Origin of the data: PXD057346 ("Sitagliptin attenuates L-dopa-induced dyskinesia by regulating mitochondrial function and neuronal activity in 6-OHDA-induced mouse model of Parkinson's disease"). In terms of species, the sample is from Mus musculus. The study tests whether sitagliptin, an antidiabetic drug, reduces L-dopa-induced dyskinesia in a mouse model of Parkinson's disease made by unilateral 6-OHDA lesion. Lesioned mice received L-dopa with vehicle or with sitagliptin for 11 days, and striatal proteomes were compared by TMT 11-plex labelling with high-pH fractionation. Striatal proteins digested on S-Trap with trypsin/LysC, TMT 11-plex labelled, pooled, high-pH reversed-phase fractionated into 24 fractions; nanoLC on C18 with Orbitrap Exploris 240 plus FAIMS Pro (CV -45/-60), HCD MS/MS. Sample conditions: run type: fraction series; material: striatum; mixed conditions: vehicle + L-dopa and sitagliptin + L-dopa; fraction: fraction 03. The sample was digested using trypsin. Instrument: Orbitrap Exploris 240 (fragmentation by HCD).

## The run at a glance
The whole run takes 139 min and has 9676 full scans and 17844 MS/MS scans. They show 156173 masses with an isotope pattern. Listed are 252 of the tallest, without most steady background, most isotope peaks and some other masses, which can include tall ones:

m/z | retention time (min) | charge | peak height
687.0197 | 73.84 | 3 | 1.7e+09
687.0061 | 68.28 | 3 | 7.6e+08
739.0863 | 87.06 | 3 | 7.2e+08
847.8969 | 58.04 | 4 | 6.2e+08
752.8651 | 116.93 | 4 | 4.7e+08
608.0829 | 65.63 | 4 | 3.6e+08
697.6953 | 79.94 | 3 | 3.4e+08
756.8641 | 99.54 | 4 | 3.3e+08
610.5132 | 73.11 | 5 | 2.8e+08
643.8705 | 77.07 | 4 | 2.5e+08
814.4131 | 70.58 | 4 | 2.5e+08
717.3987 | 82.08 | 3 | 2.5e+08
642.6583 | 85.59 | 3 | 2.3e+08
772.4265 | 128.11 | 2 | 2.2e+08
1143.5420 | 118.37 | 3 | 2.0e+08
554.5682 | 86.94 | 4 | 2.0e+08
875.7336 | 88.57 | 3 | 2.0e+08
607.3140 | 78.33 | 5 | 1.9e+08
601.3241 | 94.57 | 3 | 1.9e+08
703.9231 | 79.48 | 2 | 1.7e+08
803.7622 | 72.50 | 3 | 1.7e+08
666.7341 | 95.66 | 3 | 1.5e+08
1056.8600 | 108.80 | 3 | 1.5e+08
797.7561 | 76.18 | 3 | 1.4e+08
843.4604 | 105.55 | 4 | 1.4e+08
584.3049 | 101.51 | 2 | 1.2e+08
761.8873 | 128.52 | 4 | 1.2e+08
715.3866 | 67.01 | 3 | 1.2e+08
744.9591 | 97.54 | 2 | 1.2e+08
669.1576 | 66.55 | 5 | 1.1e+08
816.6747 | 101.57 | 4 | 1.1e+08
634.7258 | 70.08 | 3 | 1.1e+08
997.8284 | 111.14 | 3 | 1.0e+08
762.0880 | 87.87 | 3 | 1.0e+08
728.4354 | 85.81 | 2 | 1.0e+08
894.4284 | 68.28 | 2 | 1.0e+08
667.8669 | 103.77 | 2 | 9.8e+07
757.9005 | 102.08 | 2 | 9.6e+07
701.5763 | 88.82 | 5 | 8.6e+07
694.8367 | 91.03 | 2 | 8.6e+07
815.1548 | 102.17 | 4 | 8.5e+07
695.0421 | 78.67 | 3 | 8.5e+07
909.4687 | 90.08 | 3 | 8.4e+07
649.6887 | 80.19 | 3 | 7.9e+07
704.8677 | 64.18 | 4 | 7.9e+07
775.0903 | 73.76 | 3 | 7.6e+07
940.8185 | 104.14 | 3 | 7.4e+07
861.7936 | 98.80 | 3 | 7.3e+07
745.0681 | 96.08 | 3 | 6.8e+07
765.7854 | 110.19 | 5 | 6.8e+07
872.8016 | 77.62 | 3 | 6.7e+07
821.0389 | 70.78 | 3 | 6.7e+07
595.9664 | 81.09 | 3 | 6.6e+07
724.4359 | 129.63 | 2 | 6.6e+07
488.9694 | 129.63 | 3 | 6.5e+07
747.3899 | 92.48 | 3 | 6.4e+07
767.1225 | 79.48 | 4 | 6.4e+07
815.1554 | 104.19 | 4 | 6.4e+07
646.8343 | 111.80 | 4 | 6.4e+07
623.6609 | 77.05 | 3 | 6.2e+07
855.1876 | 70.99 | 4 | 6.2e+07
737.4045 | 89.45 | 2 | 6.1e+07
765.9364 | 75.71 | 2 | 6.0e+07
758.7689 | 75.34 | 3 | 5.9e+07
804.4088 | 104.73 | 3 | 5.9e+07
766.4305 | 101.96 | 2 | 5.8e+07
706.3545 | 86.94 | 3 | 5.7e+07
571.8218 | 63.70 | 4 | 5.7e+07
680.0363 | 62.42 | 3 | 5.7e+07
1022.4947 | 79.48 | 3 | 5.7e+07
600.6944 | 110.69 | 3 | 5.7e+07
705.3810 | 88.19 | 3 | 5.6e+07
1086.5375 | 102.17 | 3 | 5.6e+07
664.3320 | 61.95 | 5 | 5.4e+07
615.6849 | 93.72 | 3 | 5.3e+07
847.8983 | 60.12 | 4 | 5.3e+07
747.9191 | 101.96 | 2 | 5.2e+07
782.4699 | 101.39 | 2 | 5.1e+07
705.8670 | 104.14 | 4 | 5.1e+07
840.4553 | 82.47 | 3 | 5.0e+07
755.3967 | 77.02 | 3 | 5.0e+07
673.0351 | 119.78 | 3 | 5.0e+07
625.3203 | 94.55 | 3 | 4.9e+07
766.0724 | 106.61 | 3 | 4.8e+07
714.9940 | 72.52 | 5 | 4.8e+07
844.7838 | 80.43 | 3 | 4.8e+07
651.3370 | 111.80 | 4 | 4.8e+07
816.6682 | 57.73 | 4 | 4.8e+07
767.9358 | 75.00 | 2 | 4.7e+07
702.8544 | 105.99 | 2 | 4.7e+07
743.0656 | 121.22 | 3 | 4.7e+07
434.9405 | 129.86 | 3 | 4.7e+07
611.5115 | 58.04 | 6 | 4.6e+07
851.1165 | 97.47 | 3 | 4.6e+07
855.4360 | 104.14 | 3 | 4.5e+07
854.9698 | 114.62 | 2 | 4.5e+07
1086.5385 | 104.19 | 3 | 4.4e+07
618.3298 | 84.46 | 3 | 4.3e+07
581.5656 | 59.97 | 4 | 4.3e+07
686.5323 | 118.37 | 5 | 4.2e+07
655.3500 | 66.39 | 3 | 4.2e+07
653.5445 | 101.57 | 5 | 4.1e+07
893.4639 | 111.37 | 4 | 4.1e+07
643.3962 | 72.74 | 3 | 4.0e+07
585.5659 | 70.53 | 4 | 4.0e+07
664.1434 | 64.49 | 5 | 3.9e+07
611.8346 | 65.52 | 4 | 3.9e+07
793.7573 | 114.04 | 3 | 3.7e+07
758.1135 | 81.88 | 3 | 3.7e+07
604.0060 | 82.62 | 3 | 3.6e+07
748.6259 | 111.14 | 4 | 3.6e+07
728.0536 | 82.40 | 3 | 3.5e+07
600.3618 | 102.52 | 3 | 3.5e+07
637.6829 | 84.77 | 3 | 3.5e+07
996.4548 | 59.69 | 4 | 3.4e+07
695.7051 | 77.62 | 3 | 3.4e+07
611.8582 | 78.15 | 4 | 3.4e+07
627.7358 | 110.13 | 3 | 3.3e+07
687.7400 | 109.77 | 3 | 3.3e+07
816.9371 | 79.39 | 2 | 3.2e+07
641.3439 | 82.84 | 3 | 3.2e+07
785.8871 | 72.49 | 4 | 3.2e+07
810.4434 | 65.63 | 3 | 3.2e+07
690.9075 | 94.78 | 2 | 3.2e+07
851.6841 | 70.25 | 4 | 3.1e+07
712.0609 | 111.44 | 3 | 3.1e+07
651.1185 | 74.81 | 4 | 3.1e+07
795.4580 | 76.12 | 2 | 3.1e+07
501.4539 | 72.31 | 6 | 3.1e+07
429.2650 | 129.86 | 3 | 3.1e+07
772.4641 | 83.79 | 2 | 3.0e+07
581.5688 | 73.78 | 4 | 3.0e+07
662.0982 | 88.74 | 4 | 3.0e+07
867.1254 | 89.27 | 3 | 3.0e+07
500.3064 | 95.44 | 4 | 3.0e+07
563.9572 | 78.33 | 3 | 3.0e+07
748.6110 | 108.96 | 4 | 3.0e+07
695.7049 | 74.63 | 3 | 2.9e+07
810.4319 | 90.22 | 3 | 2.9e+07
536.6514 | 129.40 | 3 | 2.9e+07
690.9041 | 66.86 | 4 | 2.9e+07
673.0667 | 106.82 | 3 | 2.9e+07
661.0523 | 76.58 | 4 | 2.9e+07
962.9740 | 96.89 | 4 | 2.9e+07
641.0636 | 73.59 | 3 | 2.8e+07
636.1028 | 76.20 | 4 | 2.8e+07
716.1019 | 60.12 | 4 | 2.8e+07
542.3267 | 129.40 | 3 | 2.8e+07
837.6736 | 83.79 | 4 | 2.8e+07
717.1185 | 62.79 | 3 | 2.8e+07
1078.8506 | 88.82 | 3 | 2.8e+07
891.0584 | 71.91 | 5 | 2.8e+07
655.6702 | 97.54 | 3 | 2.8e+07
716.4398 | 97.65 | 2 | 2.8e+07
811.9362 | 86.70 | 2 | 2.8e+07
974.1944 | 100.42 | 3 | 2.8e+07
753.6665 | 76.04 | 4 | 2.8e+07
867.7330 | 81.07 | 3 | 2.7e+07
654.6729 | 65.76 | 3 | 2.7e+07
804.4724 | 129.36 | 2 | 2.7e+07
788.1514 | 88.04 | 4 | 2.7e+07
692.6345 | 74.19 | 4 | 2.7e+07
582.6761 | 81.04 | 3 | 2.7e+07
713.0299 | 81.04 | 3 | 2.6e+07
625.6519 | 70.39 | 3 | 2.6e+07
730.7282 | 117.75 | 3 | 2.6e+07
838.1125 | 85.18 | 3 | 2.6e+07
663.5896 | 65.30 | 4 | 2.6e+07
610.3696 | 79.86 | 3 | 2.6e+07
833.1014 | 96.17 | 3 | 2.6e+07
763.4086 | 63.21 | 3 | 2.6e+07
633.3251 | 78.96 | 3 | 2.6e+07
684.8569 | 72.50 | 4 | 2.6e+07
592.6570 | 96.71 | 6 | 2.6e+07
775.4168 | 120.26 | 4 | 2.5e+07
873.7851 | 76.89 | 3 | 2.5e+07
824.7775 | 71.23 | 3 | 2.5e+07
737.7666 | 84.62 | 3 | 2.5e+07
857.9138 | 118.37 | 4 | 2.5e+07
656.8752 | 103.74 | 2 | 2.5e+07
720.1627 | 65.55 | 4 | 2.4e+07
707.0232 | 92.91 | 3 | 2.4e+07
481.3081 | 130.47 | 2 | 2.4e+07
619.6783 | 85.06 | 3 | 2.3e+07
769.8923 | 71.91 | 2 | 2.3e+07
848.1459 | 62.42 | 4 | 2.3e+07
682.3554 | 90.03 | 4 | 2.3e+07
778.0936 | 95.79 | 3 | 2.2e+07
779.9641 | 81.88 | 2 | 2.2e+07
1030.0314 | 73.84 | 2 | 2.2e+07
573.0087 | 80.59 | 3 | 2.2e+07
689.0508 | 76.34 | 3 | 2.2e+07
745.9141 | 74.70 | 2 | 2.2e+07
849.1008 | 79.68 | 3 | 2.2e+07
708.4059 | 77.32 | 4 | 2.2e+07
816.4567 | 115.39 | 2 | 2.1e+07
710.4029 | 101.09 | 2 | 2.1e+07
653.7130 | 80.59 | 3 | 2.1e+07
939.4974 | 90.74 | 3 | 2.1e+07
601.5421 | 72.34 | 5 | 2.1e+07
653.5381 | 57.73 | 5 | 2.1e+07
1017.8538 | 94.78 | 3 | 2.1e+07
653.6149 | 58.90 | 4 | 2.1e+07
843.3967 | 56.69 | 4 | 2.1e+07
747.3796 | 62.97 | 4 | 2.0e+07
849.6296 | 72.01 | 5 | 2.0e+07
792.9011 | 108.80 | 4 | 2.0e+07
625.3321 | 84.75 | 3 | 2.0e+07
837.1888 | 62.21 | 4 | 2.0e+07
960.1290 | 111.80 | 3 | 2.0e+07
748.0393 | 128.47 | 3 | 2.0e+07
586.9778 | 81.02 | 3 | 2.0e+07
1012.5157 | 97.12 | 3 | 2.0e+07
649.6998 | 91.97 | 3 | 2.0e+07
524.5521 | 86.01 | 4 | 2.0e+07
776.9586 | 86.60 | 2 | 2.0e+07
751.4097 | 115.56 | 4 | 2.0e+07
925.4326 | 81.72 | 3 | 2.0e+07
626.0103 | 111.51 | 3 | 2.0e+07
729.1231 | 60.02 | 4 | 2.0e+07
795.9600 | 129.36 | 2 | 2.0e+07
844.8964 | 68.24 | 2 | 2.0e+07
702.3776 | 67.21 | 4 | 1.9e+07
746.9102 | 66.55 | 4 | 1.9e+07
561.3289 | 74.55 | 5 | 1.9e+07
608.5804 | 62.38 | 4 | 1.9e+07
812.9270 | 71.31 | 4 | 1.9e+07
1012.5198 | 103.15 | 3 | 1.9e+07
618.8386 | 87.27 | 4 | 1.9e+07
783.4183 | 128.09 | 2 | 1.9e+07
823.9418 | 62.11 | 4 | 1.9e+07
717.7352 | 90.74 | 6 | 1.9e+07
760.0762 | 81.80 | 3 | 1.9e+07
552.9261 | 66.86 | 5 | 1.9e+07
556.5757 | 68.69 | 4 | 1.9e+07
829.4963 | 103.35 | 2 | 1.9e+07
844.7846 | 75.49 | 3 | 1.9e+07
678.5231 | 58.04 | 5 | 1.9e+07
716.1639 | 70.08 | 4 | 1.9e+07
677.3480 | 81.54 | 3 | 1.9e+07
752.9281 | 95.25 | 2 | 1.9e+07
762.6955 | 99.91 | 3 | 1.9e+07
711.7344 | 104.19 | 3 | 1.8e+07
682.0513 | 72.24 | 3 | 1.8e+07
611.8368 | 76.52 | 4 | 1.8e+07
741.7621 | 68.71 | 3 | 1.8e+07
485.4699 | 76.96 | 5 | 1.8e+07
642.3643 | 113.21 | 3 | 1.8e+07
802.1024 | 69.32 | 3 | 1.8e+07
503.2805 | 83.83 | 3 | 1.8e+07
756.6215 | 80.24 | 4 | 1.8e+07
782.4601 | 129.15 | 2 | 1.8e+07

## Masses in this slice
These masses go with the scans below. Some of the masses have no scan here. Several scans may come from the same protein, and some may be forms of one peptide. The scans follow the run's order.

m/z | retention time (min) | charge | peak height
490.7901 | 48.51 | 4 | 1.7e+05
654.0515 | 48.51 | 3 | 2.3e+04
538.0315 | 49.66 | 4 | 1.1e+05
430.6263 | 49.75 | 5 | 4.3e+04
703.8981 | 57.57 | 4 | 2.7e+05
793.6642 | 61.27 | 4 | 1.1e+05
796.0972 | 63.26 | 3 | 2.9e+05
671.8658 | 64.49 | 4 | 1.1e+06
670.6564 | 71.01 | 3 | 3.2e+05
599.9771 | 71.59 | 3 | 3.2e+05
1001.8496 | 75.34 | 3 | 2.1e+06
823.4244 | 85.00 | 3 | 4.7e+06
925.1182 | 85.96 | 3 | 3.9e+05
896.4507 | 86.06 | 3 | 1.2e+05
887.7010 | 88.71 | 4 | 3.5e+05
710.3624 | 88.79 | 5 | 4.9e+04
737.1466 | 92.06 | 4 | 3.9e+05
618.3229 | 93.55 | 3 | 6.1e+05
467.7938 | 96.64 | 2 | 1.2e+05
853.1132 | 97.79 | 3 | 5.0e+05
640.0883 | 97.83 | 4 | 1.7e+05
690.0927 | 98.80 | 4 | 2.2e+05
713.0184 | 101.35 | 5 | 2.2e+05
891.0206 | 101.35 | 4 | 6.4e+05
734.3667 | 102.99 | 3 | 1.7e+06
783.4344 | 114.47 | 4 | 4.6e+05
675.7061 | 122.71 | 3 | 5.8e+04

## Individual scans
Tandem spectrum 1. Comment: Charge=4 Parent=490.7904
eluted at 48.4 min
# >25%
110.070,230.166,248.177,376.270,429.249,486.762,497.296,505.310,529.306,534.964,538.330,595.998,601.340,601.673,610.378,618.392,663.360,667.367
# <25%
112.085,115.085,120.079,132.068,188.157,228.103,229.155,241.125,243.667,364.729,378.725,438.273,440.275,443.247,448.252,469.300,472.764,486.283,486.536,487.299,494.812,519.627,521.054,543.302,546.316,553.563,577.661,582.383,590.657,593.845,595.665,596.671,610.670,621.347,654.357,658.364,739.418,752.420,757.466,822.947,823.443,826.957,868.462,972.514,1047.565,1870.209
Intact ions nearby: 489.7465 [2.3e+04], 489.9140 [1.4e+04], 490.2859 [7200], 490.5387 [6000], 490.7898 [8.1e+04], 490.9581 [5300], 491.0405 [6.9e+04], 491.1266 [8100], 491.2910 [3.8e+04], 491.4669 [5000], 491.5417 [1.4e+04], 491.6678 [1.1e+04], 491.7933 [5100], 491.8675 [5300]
Candidate peptides:
1. [+229.1629]-ARGLEESITRLEK[+229.1629] (secure, 99%)
From: Paralemmin-1 (Palm, Q9Z0P4)
Labelled peaks: 112.085 Imm-R-NH3, 229.155 b2^2+, 230.166 cleaved tag, 376.270 y1, 378.725 b5^2+, 438.273 y5^2+, 440.275 b2-NH3, 443.247 b6^2+, 448.252 b10^3+, 486.283 p-H2O^4+, 486.536 p-H2O^4+ 13C, 486.762 b7^2+, 487.299 y2-H2O, 494.812 y6^2+, 497.296 b3-NH3, 505.310 y2, 538.330 y7^2+, 543.302 b8^2+, 593.845 y8-H2O^2+, 610.378 b4-NH3, 618.392 y3, 658.364 y9-H2O^2+, 663.360 b10-NH3^2+, 667.367 y9^2+, 739.418 b5-NH3, 752.420 y11^2+, 757.466 y4-NH3, 868.462 b6-NH3, 972.514 b7

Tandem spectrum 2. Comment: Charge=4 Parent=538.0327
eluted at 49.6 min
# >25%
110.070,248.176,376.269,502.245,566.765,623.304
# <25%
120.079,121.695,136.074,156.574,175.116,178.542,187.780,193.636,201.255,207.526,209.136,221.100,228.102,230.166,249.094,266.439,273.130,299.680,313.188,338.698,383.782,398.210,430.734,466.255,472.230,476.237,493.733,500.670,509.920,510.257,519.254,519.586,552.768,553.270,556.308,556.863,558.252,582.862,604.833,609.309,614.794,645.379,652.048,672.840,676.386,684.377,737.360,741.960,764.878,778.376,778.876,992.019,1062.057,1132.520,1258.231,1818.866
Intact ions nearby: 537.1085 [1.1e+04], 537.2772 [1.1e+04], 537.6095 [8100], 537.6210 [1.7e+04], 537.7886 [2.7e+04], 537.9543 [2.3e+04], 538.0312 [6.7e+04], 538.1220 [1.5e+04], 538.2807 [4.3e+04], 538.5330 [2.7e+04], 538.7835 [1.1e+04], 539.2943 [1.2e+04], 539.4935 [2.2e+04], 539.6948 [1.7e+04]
Candidate peptides:
1. [+229.1629]-RFHSMDELVEHYK[+229.1629] (probable, 90%)
From: Cytoplasmic protein NCK2 (Nck2, O55033)
Labelled peaks: 110.070 Imm-H, 120.079 Imm-F, 136.074 Imm-Y, 193.636 b1^2+, 230.166 cleaved tag, 338.698 y3^2+, 376.269 y1, 493.733 b6-NH3^2+, 502.245 b6^2+, 558.252 b7-NH3^2+, 566.765 b7^2+, 614.794 b8-NH3^2+, 623.304 b8^2+, 672.840 b9^2+, 676.386 y3, 737.360 b10^2+, 1132.520 b7

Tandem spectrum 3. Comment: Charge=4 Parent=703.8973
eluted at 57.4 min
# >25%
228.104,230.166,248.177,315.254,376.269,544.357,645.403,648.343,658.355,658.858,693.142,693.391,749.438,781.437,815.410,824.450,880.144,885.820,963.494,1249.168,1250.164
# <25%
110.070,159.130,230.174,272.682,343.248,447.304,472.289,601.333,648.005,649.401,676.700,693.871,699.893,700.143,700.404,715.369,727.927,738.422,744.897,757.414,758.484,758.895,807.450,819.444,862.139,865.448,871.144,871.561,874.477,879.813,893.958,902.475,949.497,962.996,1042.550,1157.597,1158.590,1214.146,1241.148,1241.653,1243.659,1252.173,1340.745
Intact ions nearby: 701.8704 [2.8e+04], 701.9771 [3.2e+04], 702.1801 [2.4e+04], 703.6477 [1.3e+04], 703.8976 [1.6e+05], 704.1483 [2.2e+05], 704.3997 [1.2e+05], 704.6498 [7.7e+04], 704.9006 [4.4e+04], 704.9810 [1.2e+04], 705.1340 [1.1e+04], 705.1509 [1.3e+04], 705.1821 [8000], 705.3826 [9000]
Candidate peptides:
1. [+229.1629]-IEENQK[+229.1629]DAENVGRLITPAK[+229.1629] (secure, 99%)
From: Calcium-dependent secretion activator 1 (Cadps, Q80TJ1)
Labelled peaks: 230.166 cleaved tag, 272.682 y3^2+, 315.254 a1, 343.248 b1, 376.269 y1, 447.304 y2, 472.289 b2, 544.357 y3, 601.333 b3, 645.403 y4, 648.005 b13^3+, 648.343 b13^3+ 13C, 649.401 y10^2+, 658.355 b7^2+, 658.858 b7^2+ 13C, 693.871 b8^2+, 715.369 b4, 749.438 y12^2+, 758.484 y5, 815.410 b10^2+, 871.561 y6, 962.996 b13-NH3^2+

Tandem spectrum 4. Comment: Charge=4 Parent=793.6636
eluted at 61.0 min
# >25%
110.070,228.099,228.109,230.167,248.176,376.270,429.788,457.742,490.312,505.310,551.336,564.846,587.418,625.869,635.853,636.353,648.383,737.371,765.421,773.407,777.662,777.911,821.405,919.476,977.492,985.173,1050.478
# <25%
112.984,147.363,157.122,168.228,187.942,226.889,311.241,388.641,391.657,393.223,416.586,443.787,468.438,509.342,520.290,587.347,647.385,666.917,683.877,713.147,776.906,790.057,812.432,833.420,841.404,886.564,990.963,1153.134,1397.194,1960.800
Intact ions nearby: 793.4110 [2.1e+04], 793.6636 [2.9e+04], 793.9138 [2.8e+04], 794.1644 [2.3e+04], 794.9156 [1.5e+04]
Candidate peptides:
1. [+229.1629]-K[+229.1629]LGEM[+15.9949]WN[+0.9840]NTAADDK[+229.1629]QPYEK[+229.1629] (uncertain, 45%)
2. [+229.1629]-K[+229.1629]LGEM[+15.9949]WNNTAADDK[+229.1629]Q[+0.9840]PYEK[+229.1629] (outside chance, 20%)
3. [+229.1629]-K[+229.1629]LGEM[+15.9949]WNN[+0.9840]TAADDK[+229.1629]QPYEK[+229.1629] (outside chance, 5%)
4. another sequence or form (outside chance, 30%)
The fragments leave the site open.
From: High mobility group protein B1 (Hmgb1, P63158), if the peptide is right
Labelled peaks for the first candidate: 230.167 cleaved tag, 376.270 y1, 443.787 b4^2+, 505.310 y2, 587.418 b1, 625.869 y6^2+, 765.421 y4, 777.662 p-CH4SO^4+, 777.911 p-CH4SO^4+ 13C, 886.564 b4, 919.476 y12^2+

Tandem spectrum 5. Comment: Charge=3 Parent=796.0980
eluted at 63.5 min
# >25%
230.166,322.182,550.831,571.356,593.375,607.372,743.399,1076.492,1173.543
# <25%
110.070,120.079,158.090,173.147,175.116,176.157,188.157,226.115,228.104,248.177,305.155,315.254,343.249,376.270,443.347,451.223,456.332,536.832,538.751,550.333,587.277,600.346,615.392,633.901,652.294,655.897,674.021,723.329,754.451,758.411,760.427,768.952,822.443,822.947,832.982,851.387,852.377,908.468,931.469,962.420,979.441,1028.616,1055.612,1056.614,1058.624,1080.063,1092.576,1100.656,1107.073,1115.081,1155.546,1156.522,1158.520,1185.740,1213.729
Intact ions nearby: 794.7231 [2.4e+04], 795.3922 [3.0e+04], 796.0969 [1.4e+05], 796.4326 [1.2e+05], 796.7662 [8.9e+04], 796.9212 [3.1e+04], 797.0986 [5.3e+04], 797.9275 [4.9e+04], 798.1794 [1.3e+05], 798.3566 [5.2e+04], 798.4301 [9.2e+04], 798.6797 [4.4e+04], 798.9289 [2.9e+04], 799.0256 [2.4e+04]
Candidate peptides:
1. [+229.1629]-LLDGDK[+229.1629]LPPQQAGSGEFR (secure, 99%)
From: Coiled-coil domain-containing protein 85C (Ccdc85c, E9Q6B2)
Labelled peaks: 120.079 Imm-F, 158.090 y1-NH3, 175.116 y1, 226.115 y3^2+, 230.166 cleaved tag, 305.155 y2-NH3, 315.254 a1, 322.182 y2, 343.249 b1, 451.223 y3, 456.332 b2, 538.751 y10^2+, 550.831 b6^2+, 571.356 b3, 587.277 y11^2+, 607.372 b7^2+, 652.294 y6, 655.897 b8^2+, 723.329 y7, 743.399 b5, 822.443 y13^2+, 822.947 y13^2+ 13C, 851.387 y8, 908.468 y15^2+, 962.420 y9-NH3, 979.441 y9, 1076.492 y10, 1100.656 b6, 1155.546 y11-H2O, 1156.522 y11-NH3, 1173.543 y11, 1185.740 a7, 1213.729 b7

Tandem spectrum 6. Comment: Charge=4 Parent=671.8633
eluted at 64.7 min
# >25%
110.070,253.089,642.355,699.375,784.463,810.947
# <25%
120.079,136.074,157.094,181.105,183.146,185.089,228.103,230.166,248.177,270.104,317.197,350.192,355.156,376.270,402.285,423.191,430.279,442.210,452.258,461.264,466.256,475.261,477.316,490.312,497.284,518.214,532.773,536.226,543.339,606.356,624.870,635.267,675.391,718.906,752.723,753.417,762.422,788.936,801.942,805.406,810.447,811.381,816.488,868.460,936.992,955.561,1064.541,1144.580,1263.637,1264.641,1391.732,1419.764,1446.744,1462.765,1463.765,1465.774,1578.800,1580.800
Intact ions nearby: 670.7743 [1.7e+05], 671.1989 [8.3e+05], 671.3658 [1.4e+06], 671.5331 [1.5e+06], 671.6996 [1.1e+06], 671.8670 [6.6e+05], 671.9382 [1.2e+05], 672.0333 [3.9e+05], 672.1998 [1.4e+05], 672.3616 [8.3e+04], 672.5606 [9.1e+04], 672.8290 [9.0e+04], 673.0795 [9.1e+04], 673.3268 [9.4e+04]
Candidate peptides:
1. [+229.1629]-SIPN[+0.9840]GLHDPSSTYIRPLETK[+229.1629] (probable, 95%)
From: Coiled-coil domain-containing protein 85C (Ccdc85c, E9Q6B2)
Labelled peaks: 110.070 Imm-H, 136.074 Imm-Y, 157.094 int PS-CO, 185.089 int PS, 230.166 cleaved tag, 253.089 int HD, 270.104 int PN[+0.9840]G, 317.197 b1, 376.270 y1, 402.285 a2, 423.191 int N[+0.9840]GLH, 430.279 b2, 466.256 b7-H2O^2+, 475.261 b7^2+, 477.316 y2, 532.773 b8^2+, 536.226 int PSSTY, 543.339 y7^2+, 606.356 y3, 624.870 y8^2+, 635.267 int PN[+0.9840]GLHD, 642.355 b4, 675.391 y9^2+, 699.375 b5, 718.906 y10^2+, 753.417 y11-H2O^2+, 762.422 y11^2+, 801.942 y12-H2O^2+, 810.947 y12^2+, 816.488 y5, 868.460 y13^2+, 936.992 y14^2+, 955.561 y6-NH3, 1064.541 b8

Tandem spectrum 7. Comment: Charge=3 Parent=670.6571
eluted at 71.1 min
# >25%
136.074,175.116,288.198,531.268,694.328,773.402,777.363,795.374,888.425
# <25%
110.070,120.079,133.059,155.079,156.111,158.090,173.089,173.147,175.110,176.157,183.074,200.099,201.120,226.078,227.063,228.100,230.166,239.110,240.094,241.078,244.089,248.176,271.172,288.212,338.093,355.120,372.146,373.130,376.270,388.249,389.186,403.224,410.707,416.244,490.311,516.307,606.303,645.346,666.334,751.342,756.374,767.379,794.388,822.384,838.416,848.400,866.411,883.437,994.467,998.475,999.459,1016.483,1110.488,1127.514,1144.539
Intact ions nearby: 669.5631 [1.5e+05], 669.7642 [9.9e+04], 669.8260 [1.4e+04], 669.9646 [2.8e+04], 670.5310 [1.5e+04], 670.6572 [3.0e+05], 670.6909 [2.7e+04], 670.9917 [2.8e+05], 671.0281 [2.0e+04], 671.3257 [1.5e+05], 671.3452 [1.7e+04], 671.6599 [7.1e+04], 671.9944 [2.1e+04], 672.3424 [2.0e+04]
Candidate peptides:
1. [+229.1629]-WDYTAQQDQELDIR (secure, 99%)
From: Cytoplasmic protein NCK2 (Nck2, O55033)
Labelled peaks: 136.074 Imm-Y, 155.079 int TA-H2O, 158.090 y1-NH3, 173.089 int TA, 175.116 y1, 200.099 int AQ, 230.166 cleaved tag, 244.089 int QD, 271.172 y2-NH3, 288.198 y2, 355.120 int DQE-H2O, 372.146 int QQD, 373.130 int DQE, 388.249 a1, 403.224 y3, 416.244 b1, 516.307 y4, 531.268 b2, 645.346 y5, 666.334 a3, 694.328 b3, 756.374 y6-NH3, 767.379 a4, 773.402 y6, 777.363 b4-H2O, 795.374 b4, 838.416 a5, 848.400 b5-H2O, 866.411 b5, 888.425 y7, 994.467 b6, 998.475 y8-H2O, 999.459 y8-NH3, 1016.483 y8, 1127.514 y9-NH3, 1144.539 y9

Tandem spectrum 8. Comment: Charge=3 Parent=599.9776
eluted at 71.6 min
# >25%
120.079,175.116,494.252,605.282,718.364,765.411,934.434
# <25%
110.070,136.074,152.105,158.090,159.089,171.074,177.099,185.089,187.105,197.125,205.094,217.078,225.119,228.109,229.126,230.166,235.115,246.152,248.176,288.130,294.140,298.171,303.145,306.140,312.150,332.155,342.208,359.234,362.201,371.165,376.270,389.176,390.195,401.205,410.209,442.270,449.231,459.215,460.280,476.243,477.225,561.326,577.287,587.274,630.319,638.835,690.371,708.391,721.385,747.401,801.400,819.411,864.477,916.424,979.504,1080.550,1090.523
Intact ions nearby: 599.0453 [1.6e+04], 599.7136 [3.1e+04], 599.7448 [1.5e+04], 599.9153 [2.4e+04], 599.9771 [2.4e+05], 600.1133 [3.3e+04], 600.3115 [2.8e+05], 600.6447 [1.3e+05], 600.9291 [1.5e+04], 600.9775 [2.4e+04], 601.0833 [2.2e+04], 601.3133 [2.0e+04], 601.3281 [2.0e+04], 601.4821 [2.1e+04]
Candidate peptides:
1. [+229.1629]-C[+57.0215]SQLTDVGFTTLAR (secure, 99%)
From: F-box/LRR-repeat protein 20 (Fbxl20, Q9CZV8)
Labelled peaks: 120.079 Imm-F, 158.090 y1-NH3, 175.116 y1, 177.099 int GF-CO, 205.094 int GF, 217.078 int TD, 229.126 y2-NH3, 230.166 cleaved tag, 246.152 y2, 288.130 int GFT-H2O, 306.140 int GFT, 342.208 y3-NH3, 359.234 y3, 362.201 a1, 390.195 b1, 442.270 y4-H2O, 449.231 a2, 459.215 b2-H2O, 460.280 y4, 477.225 b2, 561.326 y5, 577.287 a3, 587.274 b3-H2O, 605.282 b3, 690.371 a4, 708.391 y6, 718.364 b4, 747.401 y7-H2O, 765.411 y7, 801.400 b5-H2O, 819.411 b5, 864.477 y8, 916.424 b6-H2O, 934.434 b6, 979.504 y9, 1080.550 y10, 1090.523 b8

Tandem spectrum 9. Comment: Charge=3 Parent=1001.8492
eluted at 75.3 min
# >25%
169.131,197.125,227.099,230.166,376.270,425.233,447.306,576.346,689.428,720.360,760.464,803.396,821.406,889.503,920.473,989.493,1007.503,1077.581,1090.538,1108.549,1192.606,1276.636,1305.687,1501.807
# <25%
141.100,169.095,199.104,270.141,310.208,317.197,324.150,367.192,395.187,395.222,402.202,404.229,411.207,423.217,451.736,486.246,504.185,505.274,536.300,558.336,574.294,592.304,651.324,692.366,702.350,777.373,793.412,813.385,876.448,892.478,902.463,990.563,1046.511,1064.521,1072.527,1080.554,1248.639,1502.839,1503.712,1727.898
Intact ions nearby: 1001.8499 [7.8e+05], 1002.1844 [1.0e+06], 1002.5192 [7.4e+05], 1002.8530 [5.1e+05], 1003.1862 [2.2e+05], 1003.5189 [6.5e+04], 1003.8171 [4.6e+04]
Candidate peptides:
1. [+229.1629]-SSTSQTVSTPAPEPVIDSTEAIEAK[+229.1629] (secure, 99%)
From: Nucleoprotein TPR (Tpr, F6ZDS4)
Labelled peaks: 141.100 int PA-CO, 169.095 int PA, 169.131 int PV-CO, 197.125 int PV, 199.104 int TP, 227.099 int PE, 230.166 cleaved tag, 270.141 int TPA, 310.208 int PVI, 317.197 b1, 324.150 int PEP, 367.192 int TPAP, 376.270 y1, 395.187 int PAPE, 404.229 b2, 423.217 int PEPV, 425.233 int PVID, 447.306 y2, 505.274 b3, 536.300 int PEPVI, 558.336 y3-H2O, 574.294 b4-H2O, 576.346 y3, 592.304 b4, 651.324 int PEPVID, 689.428 y4, 692.366 a5, 702.350 b5-H2O, 720.360 b5, 760.464 y5, 793.412 a6, 803.396 b6-H2O, 821.406 b6, 889.503 y6, 892.478 a7, 902.463 b7-H2O, 920.473 b7, 989.493 b8-H2O, 1007.503 b8, 1077.581 y8, 1080.554 a9, 1090.538 b9-H2O, 1108.549 b9, 1192.606 y9, 1248.639 a11, 1276.636 b11, 1305.687 y10, 1501.807 y12, 1727.898 y14

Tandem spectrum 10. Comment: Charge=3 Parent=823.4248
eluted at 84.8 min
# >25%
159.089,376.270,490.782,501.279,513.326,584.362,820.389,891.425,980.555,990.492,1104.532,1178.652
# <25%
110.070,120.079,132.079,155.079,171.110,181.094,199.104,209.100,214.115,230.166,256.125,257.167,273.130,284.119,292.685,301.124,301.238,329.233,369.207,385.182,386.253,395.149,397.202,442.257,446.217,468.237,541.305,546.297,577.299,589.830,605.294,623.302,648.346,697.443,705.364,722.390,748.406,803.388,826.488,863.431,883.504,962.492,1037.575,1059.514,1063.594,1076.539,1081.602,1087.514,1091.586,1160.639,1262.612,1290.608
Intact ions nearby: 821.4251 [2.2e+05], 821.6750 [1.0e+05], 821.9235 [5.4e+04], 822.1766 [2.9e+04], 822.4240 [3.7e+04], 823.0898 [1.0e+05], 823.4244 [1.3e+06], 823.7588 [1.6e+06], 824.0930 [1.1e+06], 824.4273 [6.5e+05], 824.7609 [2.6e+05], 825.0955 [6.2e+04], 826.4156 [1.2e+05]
Candidate peptides:
1. [+229.1629]-VGDFGDAVNWPTPGEIAHK[+229.1629] (secure, 99%)
From: La-related protein 1 (Larp1, Q6ZQ58)
Labelled peaks: 110.070 Imm-H, 120.079 Imm-F, 155.079 int PG, 159.089 Imm-W, 171.110 int AV, 181.094 int PT-H2O, 199.104 int PT, 209.100 int AH, 214.115 int VN, 230.166 cleaved tag, 256.125 int TPG, 257.167 y2^2+, 273.130 int NW-CO, 284.119 int PGE, 292.685 y3^2+, 301.124 int NW, 301.238 a1, 329.233 b1, 376.270 y1, 385.182 int WPT, 386.253 b2, 397.202 int PGEI, 442.257 y6^2+, 468.237 int PGEIA, 490.782 y7^2+, 501.279 b3, 513.326 y2, 541.305 y8^2+, 584.362 y3, 589.830 y9^2+, 605.294 int PGEIAH, 648.346 b4, 697.443 y4, 705.364 b5, 820.389 b6, 826.488 y5, 863.431 a7, 883.504 y6, 891.425 b7, 962.492 a8, 980.555 y7, 990.492 b8, 1063.594 y8-H2O, 1076.539 a9, 1081.602 y8, 1087.514 b9-NH3, 1104.532 b9, 1160.639 y9-H2O, 1178.652 y9, 1262.612 a10, 1290.608 b10

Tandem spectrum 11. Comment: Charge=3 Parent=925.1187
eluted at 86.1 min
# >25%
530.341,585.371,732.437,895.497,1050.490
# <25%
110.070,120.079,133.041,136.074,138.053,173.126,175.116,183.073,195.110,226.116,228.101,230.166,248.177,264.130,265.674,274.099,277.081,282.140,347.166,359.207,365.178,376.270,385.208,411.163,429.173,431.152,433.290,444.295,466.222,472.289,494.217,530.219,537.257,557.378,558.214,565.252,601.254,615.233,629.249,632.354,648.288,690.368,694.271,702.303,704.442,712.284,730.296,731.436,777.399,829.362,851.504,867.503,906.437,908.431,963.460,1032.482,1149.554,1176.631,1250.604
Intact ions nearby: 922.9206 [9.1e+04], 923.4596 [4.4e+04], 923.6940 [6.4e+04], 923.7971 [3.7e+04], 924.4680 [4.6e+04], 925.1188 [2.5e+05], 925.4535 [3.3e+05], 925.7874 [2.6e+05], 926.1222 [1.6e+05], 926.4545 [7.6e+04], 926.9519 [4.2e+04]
Candidate peptides:
1. [+229.1629]-ELLFYPPSM[+15.9949]EATVSGESC[+57.0215]PGK[+229.1629] (secure, 99%)
From: BOS complex subunit NOMO1 (Nomo1, Q6GQT9)
Labelled peaks: 120.079 Imm-F, 133.041 Imm-C(cam), 136.074 Imm-Y, 195.110 int PP, 230.166 cleaved tag, 264.130 int PPS-H2O, 265.674 y3^2+, 274.099 int SGE, 277.081 int M[+15.9949]E, 282.140 int PPS, 359.207 b1, 376.270 y1, 429.173 int PPSM[+15.9949], 433.290 y2, 444.295 a2, 472.289 b2, 530.341 y3, 557.378 a3, 558.214 int PPSM[+15.9949]E, 585.371 b3, 629.249 int PPSM[+15.9949]EA, 690.368 y4, 704.442 a4, 732.437 b4, 777.399 y5, 867.503 a5, 895.497 b5, 906.437 y6, 963.460 y7, 1032.482 y8-H2O, 1050.490 y8, 1149.554 y9, 1176.631 b8, 1250.604 y10

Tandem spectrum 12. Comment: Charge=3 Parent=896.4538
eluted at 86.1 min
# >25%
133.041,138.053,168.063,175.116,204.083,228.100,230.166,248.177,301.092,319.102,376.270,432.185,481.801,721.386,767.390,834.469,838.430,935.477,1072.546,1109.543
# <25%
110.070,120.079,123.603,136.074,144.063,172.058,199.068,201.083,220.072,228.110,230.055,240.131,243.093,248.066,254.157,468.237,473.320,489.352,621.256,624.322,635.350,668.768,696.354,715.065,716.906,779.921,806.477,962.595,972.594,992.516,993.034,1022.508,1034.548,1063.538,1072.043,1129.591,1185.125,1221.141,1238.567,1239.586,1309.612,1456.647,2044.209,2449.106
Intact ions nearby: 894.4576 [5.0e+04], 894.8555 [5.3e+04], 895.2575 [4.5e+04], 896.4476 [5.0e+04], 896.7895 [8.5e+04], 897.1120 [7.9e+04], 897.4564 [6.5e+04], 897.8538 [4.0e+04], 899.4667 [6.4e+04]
Candidate peptides:
1. C[+57.0215]SALIPRPQLELAESSPAASFLSSR (probable, 90%)
From: 2-(3-amino-3-carboxypropyl)histidine synthase subunit 2 (Dph2, Q9CR25)
Labelled peaks: 120.079 Imm-F, 133.041 a1, 175.116 y1, 220.072 a2, 230.055 b2-H2O, 240.131 int PAA, 248.066 b2, 301.092 b3-H2O, 319.102 b3, 432.185 b4, 468.237 y9^2+, 624.322 b11-H2O^2+, 696.354 y6, 721.386 int PRPQLE, 767.390 y7, 838.430 y8, 935.477 y9, 1022.508 y10, 1063.538 y20-NH3^2+, 1072.043 y20^2+, 1072.546 y20^2+ 13C, 1109.543 y11, 1185.125 y22^2+, 1238.567 y12, 1309.612 y13

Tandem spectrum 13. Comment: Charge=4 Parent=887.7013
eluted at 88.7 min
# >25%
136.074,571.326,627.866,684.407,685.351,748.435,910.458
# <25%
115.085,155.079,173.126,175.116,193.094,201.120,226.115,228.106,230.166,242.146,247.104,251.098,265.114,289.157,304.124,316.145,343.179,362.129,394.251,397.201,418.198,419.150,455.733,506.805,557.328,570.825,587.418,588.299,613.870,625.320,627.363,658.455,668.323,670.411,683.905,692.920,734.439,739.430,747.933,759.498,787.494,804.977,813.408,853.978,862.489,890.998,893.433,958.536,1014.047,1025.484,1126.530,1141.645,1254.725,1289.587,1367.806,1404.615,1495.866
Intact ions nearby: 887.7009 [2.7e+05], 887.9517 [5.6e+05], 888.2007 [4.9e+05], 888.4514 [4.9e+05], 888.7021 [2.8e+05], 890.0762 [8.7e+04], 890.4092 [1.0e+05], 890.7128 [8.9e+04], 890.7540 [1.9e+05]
Candidate peptides:
1. [+229.1629]-K[+229.1629]AEPQELLQLDGYTVDYTDPQPGLEGGR (secure, 99%)
From: Calcium-dependent secretion activator 1 (Cadps, Q80TJ1)
Labelled peaks: 136.074 Imm-Y, 155.079 int PG, 173.126 int TV-CO, 175.116 y1, 201.120 int TV, 226.115 int PQ, 230.166 cleaved tag, 242.146 int LQ, 247.104 int YT-H2O, 265.114 int YT, 289.157 y3, 316.145 int TVD, 343.179 y7^2+, 394.251 b3^2+, 397.201 int PGLE, 418.198 y4, 455.733 y9^2+, 506.805 b5^2+, 571.326 b6^2+, 587.418 b1, 588.299 y6, 627.866 b7^2+, 658.455 b2, 668.323 y7-NH3, 684.407 b8^2+, 685.351 y7, 739.430 b9-H2O^2+, 748.435 b9^2+, 759.498 a3, 787.494 b3, 804.977 b10^2+, 813.408 y8, 853.978 b11-NH3^2+, 862.489 b11^2+, 890.998 b12^2+, 893.433 y9-NH3, 910.458 y9, 1014.047 b14-H2O^2+, 1025.484 y10, 1126.530 y11, 1141.645 b6, 1254.725 b7, 1289.587 y12, 1367.806 b8, 1404.615 y13, 1495.866 b9

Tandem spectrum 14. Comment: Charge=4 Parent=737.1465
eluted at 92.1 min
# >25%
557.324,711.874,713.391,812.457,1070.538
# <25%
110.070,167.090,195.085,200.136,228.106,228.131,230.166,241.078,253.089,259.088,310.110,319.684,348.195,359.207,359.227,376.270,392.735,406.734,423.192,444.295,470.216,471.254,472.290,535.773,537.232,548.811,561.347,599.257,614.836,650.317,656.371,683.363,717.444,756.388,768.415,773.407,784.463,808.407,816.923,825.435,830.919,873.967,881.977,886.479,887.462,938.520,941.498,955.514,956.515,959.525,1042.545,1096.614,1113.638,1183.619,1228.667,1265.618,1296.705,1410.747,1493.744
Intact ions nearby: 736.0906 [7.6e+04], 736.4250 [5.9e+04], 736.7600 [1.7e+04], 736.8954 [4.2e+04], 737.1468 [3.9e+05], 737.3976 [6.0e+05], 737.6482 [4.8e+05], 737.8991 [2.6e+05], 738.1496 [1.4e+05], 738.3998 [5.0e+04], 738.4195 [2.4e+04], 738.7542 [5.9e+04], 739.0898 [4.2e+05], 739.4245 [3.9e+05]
Candidate peptides:
1. [+229.1629]-ELPSGVEELLNLGHDPLADRGQK[+229.1629] (secure, 99%)
From: Major vault protein (Mvp, Q9EQK5)
Labelled peaks: 110.070 Imm-H, 167.090 int GH-CO, 195.085 int GH, 200.136 int LN-CO, 228.131 int LN, 230.166 cleaved tag, 241.078 int EE-H2O, 253.089 int HD, 259.088 int EE, 310.110 int GHD, 359.207 b1, 359.227 y4^2+, 376.270 y1, 423.192 int LGHD, 444.295 a2, 470.216 int PSGVE, 472.290 b2, 548.811 y8-NH3^2+, 557.324 y8^2+, 561.347 y3, 599.257 int PSGVEE, 614.836 y9^2+, 656.371 b4, 683.363 y10^2+, 711.874 y11^2+, 713.391 b5, 717.444 y4, 768.415 y12^2+, 784.463 a6, 812.457 b6, 816.923 y13-NH3^2+, 825.435 y13^2+, 881.977 y14^2+, 886.479 y6-NH3, 938.520 y15^2+, 941.498 b7, 1042.545 a8, 1070.538 b8, 1096.614 y8-NH3, 1113.638 y8, 1183.619 b9, 1228.667 y9, 1296.705 b10, 1410.747 b11

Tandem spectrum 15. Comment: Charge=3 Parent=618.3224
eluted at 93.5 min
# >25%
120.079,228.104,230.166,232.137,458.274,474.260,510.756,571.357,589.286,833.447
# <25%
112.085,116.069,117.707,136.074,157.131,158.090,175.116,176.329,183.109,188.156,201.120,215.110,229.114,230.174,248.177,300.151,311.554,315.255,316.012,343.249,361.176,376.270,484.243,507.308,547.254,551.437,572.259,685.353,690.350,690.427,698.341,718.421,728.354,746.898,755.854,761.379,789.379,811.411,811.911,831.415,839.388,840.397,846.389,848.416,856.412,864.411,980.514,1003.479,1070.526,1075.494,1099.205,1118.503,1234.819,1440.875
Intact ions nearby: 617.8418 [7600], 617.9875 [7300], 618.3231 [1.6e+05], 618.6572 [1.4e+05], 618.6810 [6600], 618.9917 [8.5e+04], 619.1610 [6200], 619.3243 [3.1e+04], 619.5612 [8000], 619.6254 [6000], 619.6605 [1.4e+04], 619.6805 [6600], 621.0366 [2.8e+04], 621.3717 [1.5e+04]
Candidate peptides:
1. [+229.1629]-IDLFDFQRDIEGR (secure, 99%)
From: F-box/LRR-repeat protein 20 (Fbxl20, Q9CZV8)
Labelled peaks: 112.085 Imm-R-NH3, 120.079 Imm-F, 158.090 y1-NH3, 175.116 y1, 201.120 int DL-CO, 215.110 y2-NH3, 229.114 int DL, 230.166 cleaved tag, 232.137 y2, 300.151 int IEG, 315.255 a1, 343.249 b1, 361.176 y3, 458.274 b2, 474.260 y4, 510.756 y8^2+, 547.254 int DFQR, 571.357 b3, 572.259 y5-NH3, 589.286 y5, 690.350 b9^2+, 690.427 a4, 698.341 y11^2+, 718.421 b4, 728.354 y6-NH3, 746.898 b10^2+, 755.854 y12^2+, 811.411 b11^2+, 811.911 b11^2+ 13C, 831.415 b12-NH3^2+, 833.447 b5, 856.412 y7-NH3, 980.514 b6, 1003.479 y8-NH3, 1118.503 y9-NH3

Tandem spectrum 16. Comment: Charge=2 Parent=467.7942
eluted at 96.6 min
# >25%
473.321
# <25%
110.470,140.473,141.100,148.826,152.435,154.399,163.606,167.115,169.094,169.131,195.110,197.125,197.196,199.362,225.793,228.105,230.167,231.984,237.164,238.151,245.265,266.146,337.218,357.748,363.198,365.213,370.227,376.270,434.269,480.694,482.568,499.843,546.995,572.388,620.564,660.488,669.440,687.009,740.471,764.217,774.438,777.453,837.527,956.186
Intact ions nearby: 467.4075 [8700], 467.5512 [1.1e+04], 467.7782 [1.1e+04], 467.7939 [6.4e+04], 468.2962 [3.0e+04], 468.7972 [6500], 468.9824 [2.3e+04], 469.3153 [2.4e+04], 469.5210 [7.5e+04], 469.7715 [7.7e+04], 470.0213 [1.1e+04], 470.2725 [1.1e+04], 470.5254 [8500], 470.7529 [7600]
Candidate peptides:
1. APPPVPK[+229.1629] (probable, 95%)
From: Engulfment and cell motility protein 2 (Elmo2, Q8BHL5) (or a close relative)
Labelled peaks: 141.100 a2, 167.115 int PP-CO, 169.094 b2, 169.131 int PV-CO, 195.110 int PP, 197.125 int PV, 230.167 cleaved tag, 238.151 a3, 266.146 b3, 363.198 b4, 376.270 y1, 473.321 y2, 572.388 y3, 669.440 y4

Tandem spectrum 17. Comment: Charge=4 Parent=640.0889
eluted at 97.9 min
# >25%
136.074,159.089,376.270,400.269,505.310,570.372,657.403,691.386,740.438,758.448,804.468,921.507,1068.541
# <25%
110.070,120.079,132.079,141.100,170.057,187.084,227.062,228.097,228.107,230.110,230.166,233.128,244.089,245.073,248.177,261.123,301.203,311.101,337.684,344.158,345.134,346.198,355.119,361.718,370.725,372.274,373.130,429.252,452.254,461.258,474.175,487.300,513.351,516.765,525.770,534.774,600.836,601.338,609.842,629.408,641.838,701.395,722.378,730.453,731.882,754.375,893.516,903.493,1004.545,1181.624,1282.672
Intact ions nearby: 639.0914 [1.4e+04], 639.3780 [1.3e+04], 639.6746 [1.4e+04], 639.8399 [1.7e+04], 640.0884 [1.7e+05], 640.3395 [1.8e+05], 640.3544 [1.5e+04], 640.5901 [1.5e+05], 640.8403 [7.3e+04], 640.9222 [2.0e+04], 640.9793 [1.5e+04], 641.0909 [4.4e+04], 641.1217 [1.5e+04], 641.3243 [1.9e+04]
Candidate peptides:
1. [+229.1629]-AVIGSTYM[+15.9949]LTQDEVLWEK[+229.1629] (secure, 99%)
From: Major vault protein (Mvp, Q9EQK5)
Labelled peaks: 136.074 Imm-Y, 159.089 Imm-W, 227.062 int DE-H2O, 230.110 int TQ, 230.166 cleaved tag, 233.128 int M[+15.9949]L-CO, 244.089 int QD, 245.073 int DE, 261.123 int M[+15.9949]L, 301.203 b1, 311.101 int YM[+15.9949], 337.684 y3-NH3^2+, 345.134 int TQD, 346.198 y3^2+, 355.119 int QDE-H2O, 372.274 a2, 373.130 int QDE, 376.270 y1, 400.269 b2, 474.175 int TQDE, 487.300 y2-H2O, 505.310 y2, 513.351 b3, 570.372 b4, 629.408 a5, 657.403 b5, 691.386 y3, 730.453 a6, 740.438 b6-H2O, 758.448 b6, 804.468 y4, 893.516 a7, 903.493 b7-H2O, 921.507 b7, 1004.545 b8-CH4SO, 1068.541 b8, 1181.624 b9, 1282.672 b10

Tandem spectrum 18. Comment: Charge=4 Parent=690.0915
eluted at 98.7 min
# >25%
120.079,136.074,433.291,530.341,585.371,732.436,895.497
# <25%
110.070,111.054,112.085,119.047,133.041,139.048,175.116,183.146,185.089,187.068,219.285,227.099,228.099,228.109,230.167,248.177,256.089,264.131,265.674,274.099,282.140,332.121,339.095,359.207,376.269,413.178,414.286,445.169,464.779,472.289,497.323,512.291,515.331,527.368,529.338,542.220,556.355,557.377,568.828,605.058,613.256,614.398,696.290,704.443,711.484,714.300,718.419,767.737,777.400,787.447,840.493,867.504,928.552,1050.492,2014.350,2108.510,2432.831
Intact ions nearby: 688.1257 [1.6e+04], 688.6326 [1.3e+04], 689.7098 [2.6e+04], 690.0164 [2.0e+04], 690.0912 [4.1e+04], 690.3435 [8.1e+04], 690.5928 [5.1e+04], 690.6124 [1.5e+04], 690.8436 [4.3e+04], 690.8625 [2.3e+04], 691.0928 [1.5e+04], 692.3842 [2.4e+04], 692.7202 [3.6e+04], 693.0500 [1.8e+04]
Compared with scan 11, the neutral mass is about 16.00 Da lighter. The peaks in common include that scan's b4, b5, y1, y2, y3, y3^2+, y5 and y8.
Candidate peptides:
1. [+229.1629]-ELLFYPPSMEATVSGESC[+57.0215]PGK[+229.1629] (secure, 99%)
From: BOS complex subunit NOMO1 (Nomo1, Q6GQT9)
Labelled peaks: 120.079 Imm-F, 133.041 Imm-C(cam), 136.074 Imm-Y, 185.089 int PS, 187.068 int GE, 230.167 cleaved tag, 256.089 int SGE-H2O, 264.131 int PPS-H2O, 265.674 y3^2+, 274.099 int SGE, 282.140 int PPS, 332.121 int MEA, 359.207 b1, 376.269 y1, 413.178 int PPSM, 433.291 y2, 445.169 int PSME, 472.289 b2, 530.341 y3, 542.220 int PPSME, 557.377 a3, 585.371 b3, 613.256 int PPSMEA, 704.443 a4, 732.436 b4, 777.400 y5, 867.504 a5, 895.497 b5, 1050.492 y8

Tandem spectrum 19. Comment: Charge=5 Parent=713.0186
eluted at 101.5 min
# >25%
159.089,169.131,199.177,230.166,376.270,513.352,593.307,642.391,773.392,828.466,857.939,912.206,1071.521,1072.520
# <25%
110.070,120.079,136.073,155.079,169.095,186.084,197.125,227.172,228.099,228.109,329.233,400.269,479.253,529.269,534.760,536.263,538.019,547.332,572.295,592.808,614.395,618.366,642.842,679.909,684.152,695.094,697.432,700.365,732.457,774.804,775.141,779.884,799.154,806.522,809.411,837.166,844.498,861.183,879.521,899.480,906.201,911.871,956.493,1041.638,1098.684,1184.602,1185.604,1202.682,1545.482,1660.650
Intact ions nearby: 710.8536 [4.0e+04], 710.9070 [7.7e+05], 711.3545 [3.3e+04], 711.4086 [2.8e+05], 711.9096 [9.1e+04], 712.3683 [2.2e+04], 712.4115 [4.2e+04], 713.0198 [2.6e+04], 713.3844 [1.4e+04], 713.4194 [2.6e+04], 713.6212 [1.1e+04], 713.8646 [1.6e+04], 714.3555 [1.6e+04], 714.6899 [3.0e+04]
Candidate peptides:
1. [+229.1629]-VAIEWPGANAQLLEIDQK[+229.1629]RPLASIIK[+229.1629] (probable, 90%)
From: Engulfment and cell motility protein 2 (Elmo2, Q8BHL5)
Labelled peaks: 159.089 Imm-W, 230.166 cleaved tag, 329.233 b1, 376.270 y1, 400.269 b2, 513.352 b3, 538.019 y10^3+, 614.395 a4, 642.391 b4, 732.457 y15^3+, 775.141 y16^3+, 806.522 y10^2+, 828.466 b5, 879.521 y20^3+, 911.871 y21^3+, 912.206 y21^3+ 13C, 1041.638 y14^2+

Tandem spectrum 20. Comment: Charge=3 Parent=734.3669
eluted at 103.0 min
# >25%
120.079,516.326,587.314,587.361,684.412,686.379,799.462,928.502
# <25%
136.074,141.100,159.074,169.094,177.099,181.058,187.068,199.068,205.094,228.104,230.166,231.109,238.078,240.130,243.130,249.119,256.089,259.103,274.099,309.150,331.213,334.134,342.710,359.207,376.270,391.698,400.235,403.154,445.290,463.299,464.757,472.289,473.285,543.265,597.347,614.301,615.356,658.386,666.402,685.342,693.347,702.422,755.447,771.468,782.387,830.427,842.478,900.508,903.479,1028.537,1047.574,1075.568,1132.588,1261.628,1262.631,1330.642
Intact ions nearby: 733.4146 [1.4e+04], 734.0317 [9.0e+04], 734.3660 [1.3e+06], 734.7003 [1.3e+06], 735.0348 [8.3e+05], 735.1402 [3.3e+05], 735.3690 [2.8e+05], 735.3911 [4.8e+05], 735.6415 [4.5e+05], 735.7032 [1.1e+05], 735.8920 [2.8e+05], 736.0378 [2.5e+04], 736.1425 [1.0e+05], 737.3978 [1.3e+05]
Candidate peptides:
1. [+229.1629]-EIDVLEFGESAPAAS[+79.9663]K[+229.1629] (secure, 99%)
From: Paralemmin-1 (Palm, Q9Z0P4)
Labelled peaks: 120.079 Imm-F, 141.100 int AP-CO, 159.074 int SA, 169.094 int AP, 177.099 int FG-CO, 187.068 int GE, 205.094 int FG, 230.166 cleaved tag, 240.130 int APA, 243.130 int LE, 256.089 int GES-H2O, 274.099 int GES, 331.213 a1, 334.134 int EFG, 342.710 y5-H3PO4^2+, 359.207 b1, 376.270 y1, 391.698 y5^2+, 445.290 y2-H3PO4, 472.289 b2, 516.326 y3-H3PO4, 543.265 y2, 587.314 b3, 587.361 y4-H3PO4, 614.301 y3, 658.386 a4, 684.412 y5-H3PO4, 685.342 y4, 686.379 b4, 755.447 y6-H3PO4, 771.468 a5, 782.387 y5, 799.462 b5, 842.478 y7-H3PO4, 900.508 a6, 928.502 b6, 1028.537 y9-H3PO4, 1047.574 a7, 1075.568 b7, 1132.588 b8, 1261.628 b9, 1262.631 b9 13C, 1330.642 b10-H2O

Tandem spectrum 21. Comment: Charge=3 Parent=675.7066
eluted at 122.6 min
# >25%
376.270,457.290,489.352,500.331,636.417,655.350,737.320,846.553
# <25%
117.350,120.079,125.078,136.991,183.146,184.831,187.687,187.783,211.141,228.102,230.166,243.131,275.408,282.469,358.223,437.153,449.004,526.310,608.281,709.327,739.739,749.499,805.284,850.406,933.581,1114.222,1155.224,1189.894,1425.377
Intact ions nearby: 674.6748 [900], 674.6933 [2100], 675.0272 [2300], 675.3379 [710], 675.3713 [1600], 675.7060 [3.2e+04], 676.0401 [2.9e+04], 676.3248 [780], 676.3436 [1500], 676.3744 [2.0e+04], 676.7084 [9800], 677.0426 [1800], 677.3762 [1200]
Candidate peptides:
1. [+229.1629]-QVC[+47.9847]EIIESPLFLK[+229.1629] (probable, 90%)
From: COP9 signalosome complex subunit 6 (Cops6, O88545)
Labelled peaks: 120.079 Imm-F, 183.146 int PL-CO, 211.141 int PL, 230.166 cleaved tag, 243.131 int EI, 358.223 b1, 376.270 y1, 457.290 b2, 489.352 y2, 608.281 b3, 636.417 y3, 709.327 a4, 737.320 b4, 749.499 y4, 846.553 y5, 850.406 b5, 933.581 y6

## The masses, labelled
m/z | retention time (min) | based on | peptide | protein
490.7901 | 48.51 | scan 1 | [+229.1629]-ARGLEESITRLEK[+229.1629] | Palm
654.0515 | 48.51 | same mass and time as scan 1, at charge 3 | [+229.1629]-ARGLEESITRLEK[+229.1629] | Palm
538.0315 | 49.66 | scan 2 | [+229.1629]-RFHSMDELVEHYK[+229.1629] | Nck2
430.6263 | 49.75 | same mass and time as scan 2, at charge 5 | [+229.1629]-RFHSMDELVEHYK[+229.1629] | Nck2
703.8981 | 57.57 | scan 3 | [+229.1629]-IEENQK[+229.1629]DAENVGRLITPAK[+229.1629] | Cadps
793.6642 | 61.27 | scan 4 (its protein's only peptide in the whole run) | [+229.1629]-K[+229.1629]LGEM[+15.9949]WN[+0.9840]NTAADDK[+229.1629]QPYEK[+229.1629] (only a guess) | Hmgb1, if the peptide is right (rests on one peptide)
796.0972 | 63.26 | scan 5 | [+229.1629]-LLDGDK[+229.1629]LPPQQAGSGEFR | Ccdc85c
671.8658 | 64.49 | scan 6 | [+229.1629]-SIPN[+0.9840]GLHDPSSTYIRPLETK[+229.1629] | Ccdc85c
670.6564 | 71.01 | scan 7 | [+229.1629]-WDYTAQQDQELDIR | Nck2
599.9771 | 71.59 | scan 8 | [+229.1629]-C[+57.0215]SQLTDVGFTTLAR | Fbxl20
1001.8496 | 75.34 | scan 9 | [+229.1629]-SSTSQTVSTPAPEPVIDSTEAIEAK[+229.1629] | Tpr
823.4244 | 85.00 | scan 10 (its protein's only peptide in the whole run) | [+229.1629]-VGDFGDAVNWPTPGEIAHK[+229.1629] | Larp1 (rests on one peptide)
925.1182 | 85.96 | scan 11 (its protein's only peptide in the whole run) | [+229.1629]-ELLFYPPSM[+15.9949]EATVSGESC[+57.0215]PGK[+229.1629] | Nomo1 (rests on one peptide)
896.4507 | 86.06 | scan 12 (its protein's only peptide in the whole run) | C[+57.0215]SALIPRPQLELAESSPAASFLSSR | Dph2 (rests on one peptide)
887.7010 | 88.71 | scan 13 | [+229.1629]-K[+229.1629]AEPQELLQLDGYTVDYTDPQPGLEGGR | Cadps
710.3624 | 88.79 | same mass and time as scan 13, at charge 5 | [+229.1629]-K[+229.1629]AEPQELLQLDGYTVDYTDPQPGLEGGR | Cadps
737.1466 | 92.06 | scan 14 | [+229.1629]-ELPSGVEELLNLGHDPLADRGQK[+229.1629] | Mvp
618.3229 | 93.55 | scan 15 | [+229.1629]-IDLFDFQRDIEGR | Fbxl20
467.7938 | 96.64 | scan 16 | APPPVPK[+229.1629] | Elmo2 (or a close relative)
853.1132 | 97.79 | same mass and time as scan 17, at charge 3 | [+229.1629]-AVIGSTYM[+15.9949]LTQDEVLWEK[+229.1629] | Mvp
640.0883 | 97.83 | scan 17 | [+229.1629]-AVIGSTYM[+15.9949]LTQDEVLWEK[+229.1629] | Mvp
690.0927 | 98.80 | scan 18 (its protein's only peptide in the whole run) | [+229.1629]-ELLFYPPSMEATVSGESC[+57.0215]PGK[+229.1629] | Nomo1 (rests on one peptide)
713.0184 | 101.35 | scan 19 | [+229.1629]-VAIEWPGANAQLLEIDQK[+229.1629]RPLASIIK[+229.1629] | Elmo2
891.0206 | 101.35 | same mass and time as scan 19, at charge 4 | [+229.1629]-VAIEWPGANAQLLEIDQK[+229.1629]RPLASIIK[+229.1629] | Elmo2
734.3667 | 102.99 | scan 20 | [+229.1629]-EIDVLEFGESAPAAS[+79.9663]K[+229.1629] | Palm
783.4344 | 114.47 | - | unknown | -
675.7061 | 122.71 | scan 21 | [+229.1629]-QVC[+47.9847]EIIESPLFLK[+229.1629] | Cops6

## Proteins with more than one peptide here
- Scans 1 and 20: 2 peptides of Paralemmin-1 (Palm, Q9Z0P4). These scans cover residues 81-109 of its 383 residues.
- Scans 2 and 7: 2 peptides of Cytoplasmic protein NCK2 (Nck2, O55033). These scans cover residues 11-24 and 348-360 of its 380 residues.
- Scans 3 and 13: 2 peptides of Calcium-dependent secretion activator 1 (Cadps, Q80TJ1). These scans cover residues 561-588 and 861-879 of its 1355 residues.
- Scans 5 and 6: 2 peptides of Coiled-coil domain-containing protein 85C (Ccdc85c, E9Q6B2). These scans cover residues 259-278 and 281-298 of its 420 residues.
- Scans 8 and 15: 2 peptides of F-box/LRR-repeat protein 20 (Fbxl20, Q9CZV8). These scans cover residues 68-80 and 283-296 of its 436 residues.
- Scans 14 and 17: 2 peptides of Major vault protein (Mvp, Q9EQK5). These scans cover residues 400-440 of its 861 residues.
- Scans 16 and 19: 2 peptides of Engulfment and cell motility protein 2 (Elmo2, Q8BHL5). These scans cover residues 10-35 and 714-720 of its 732 residues. 1 of the peptides could also come from a close relative.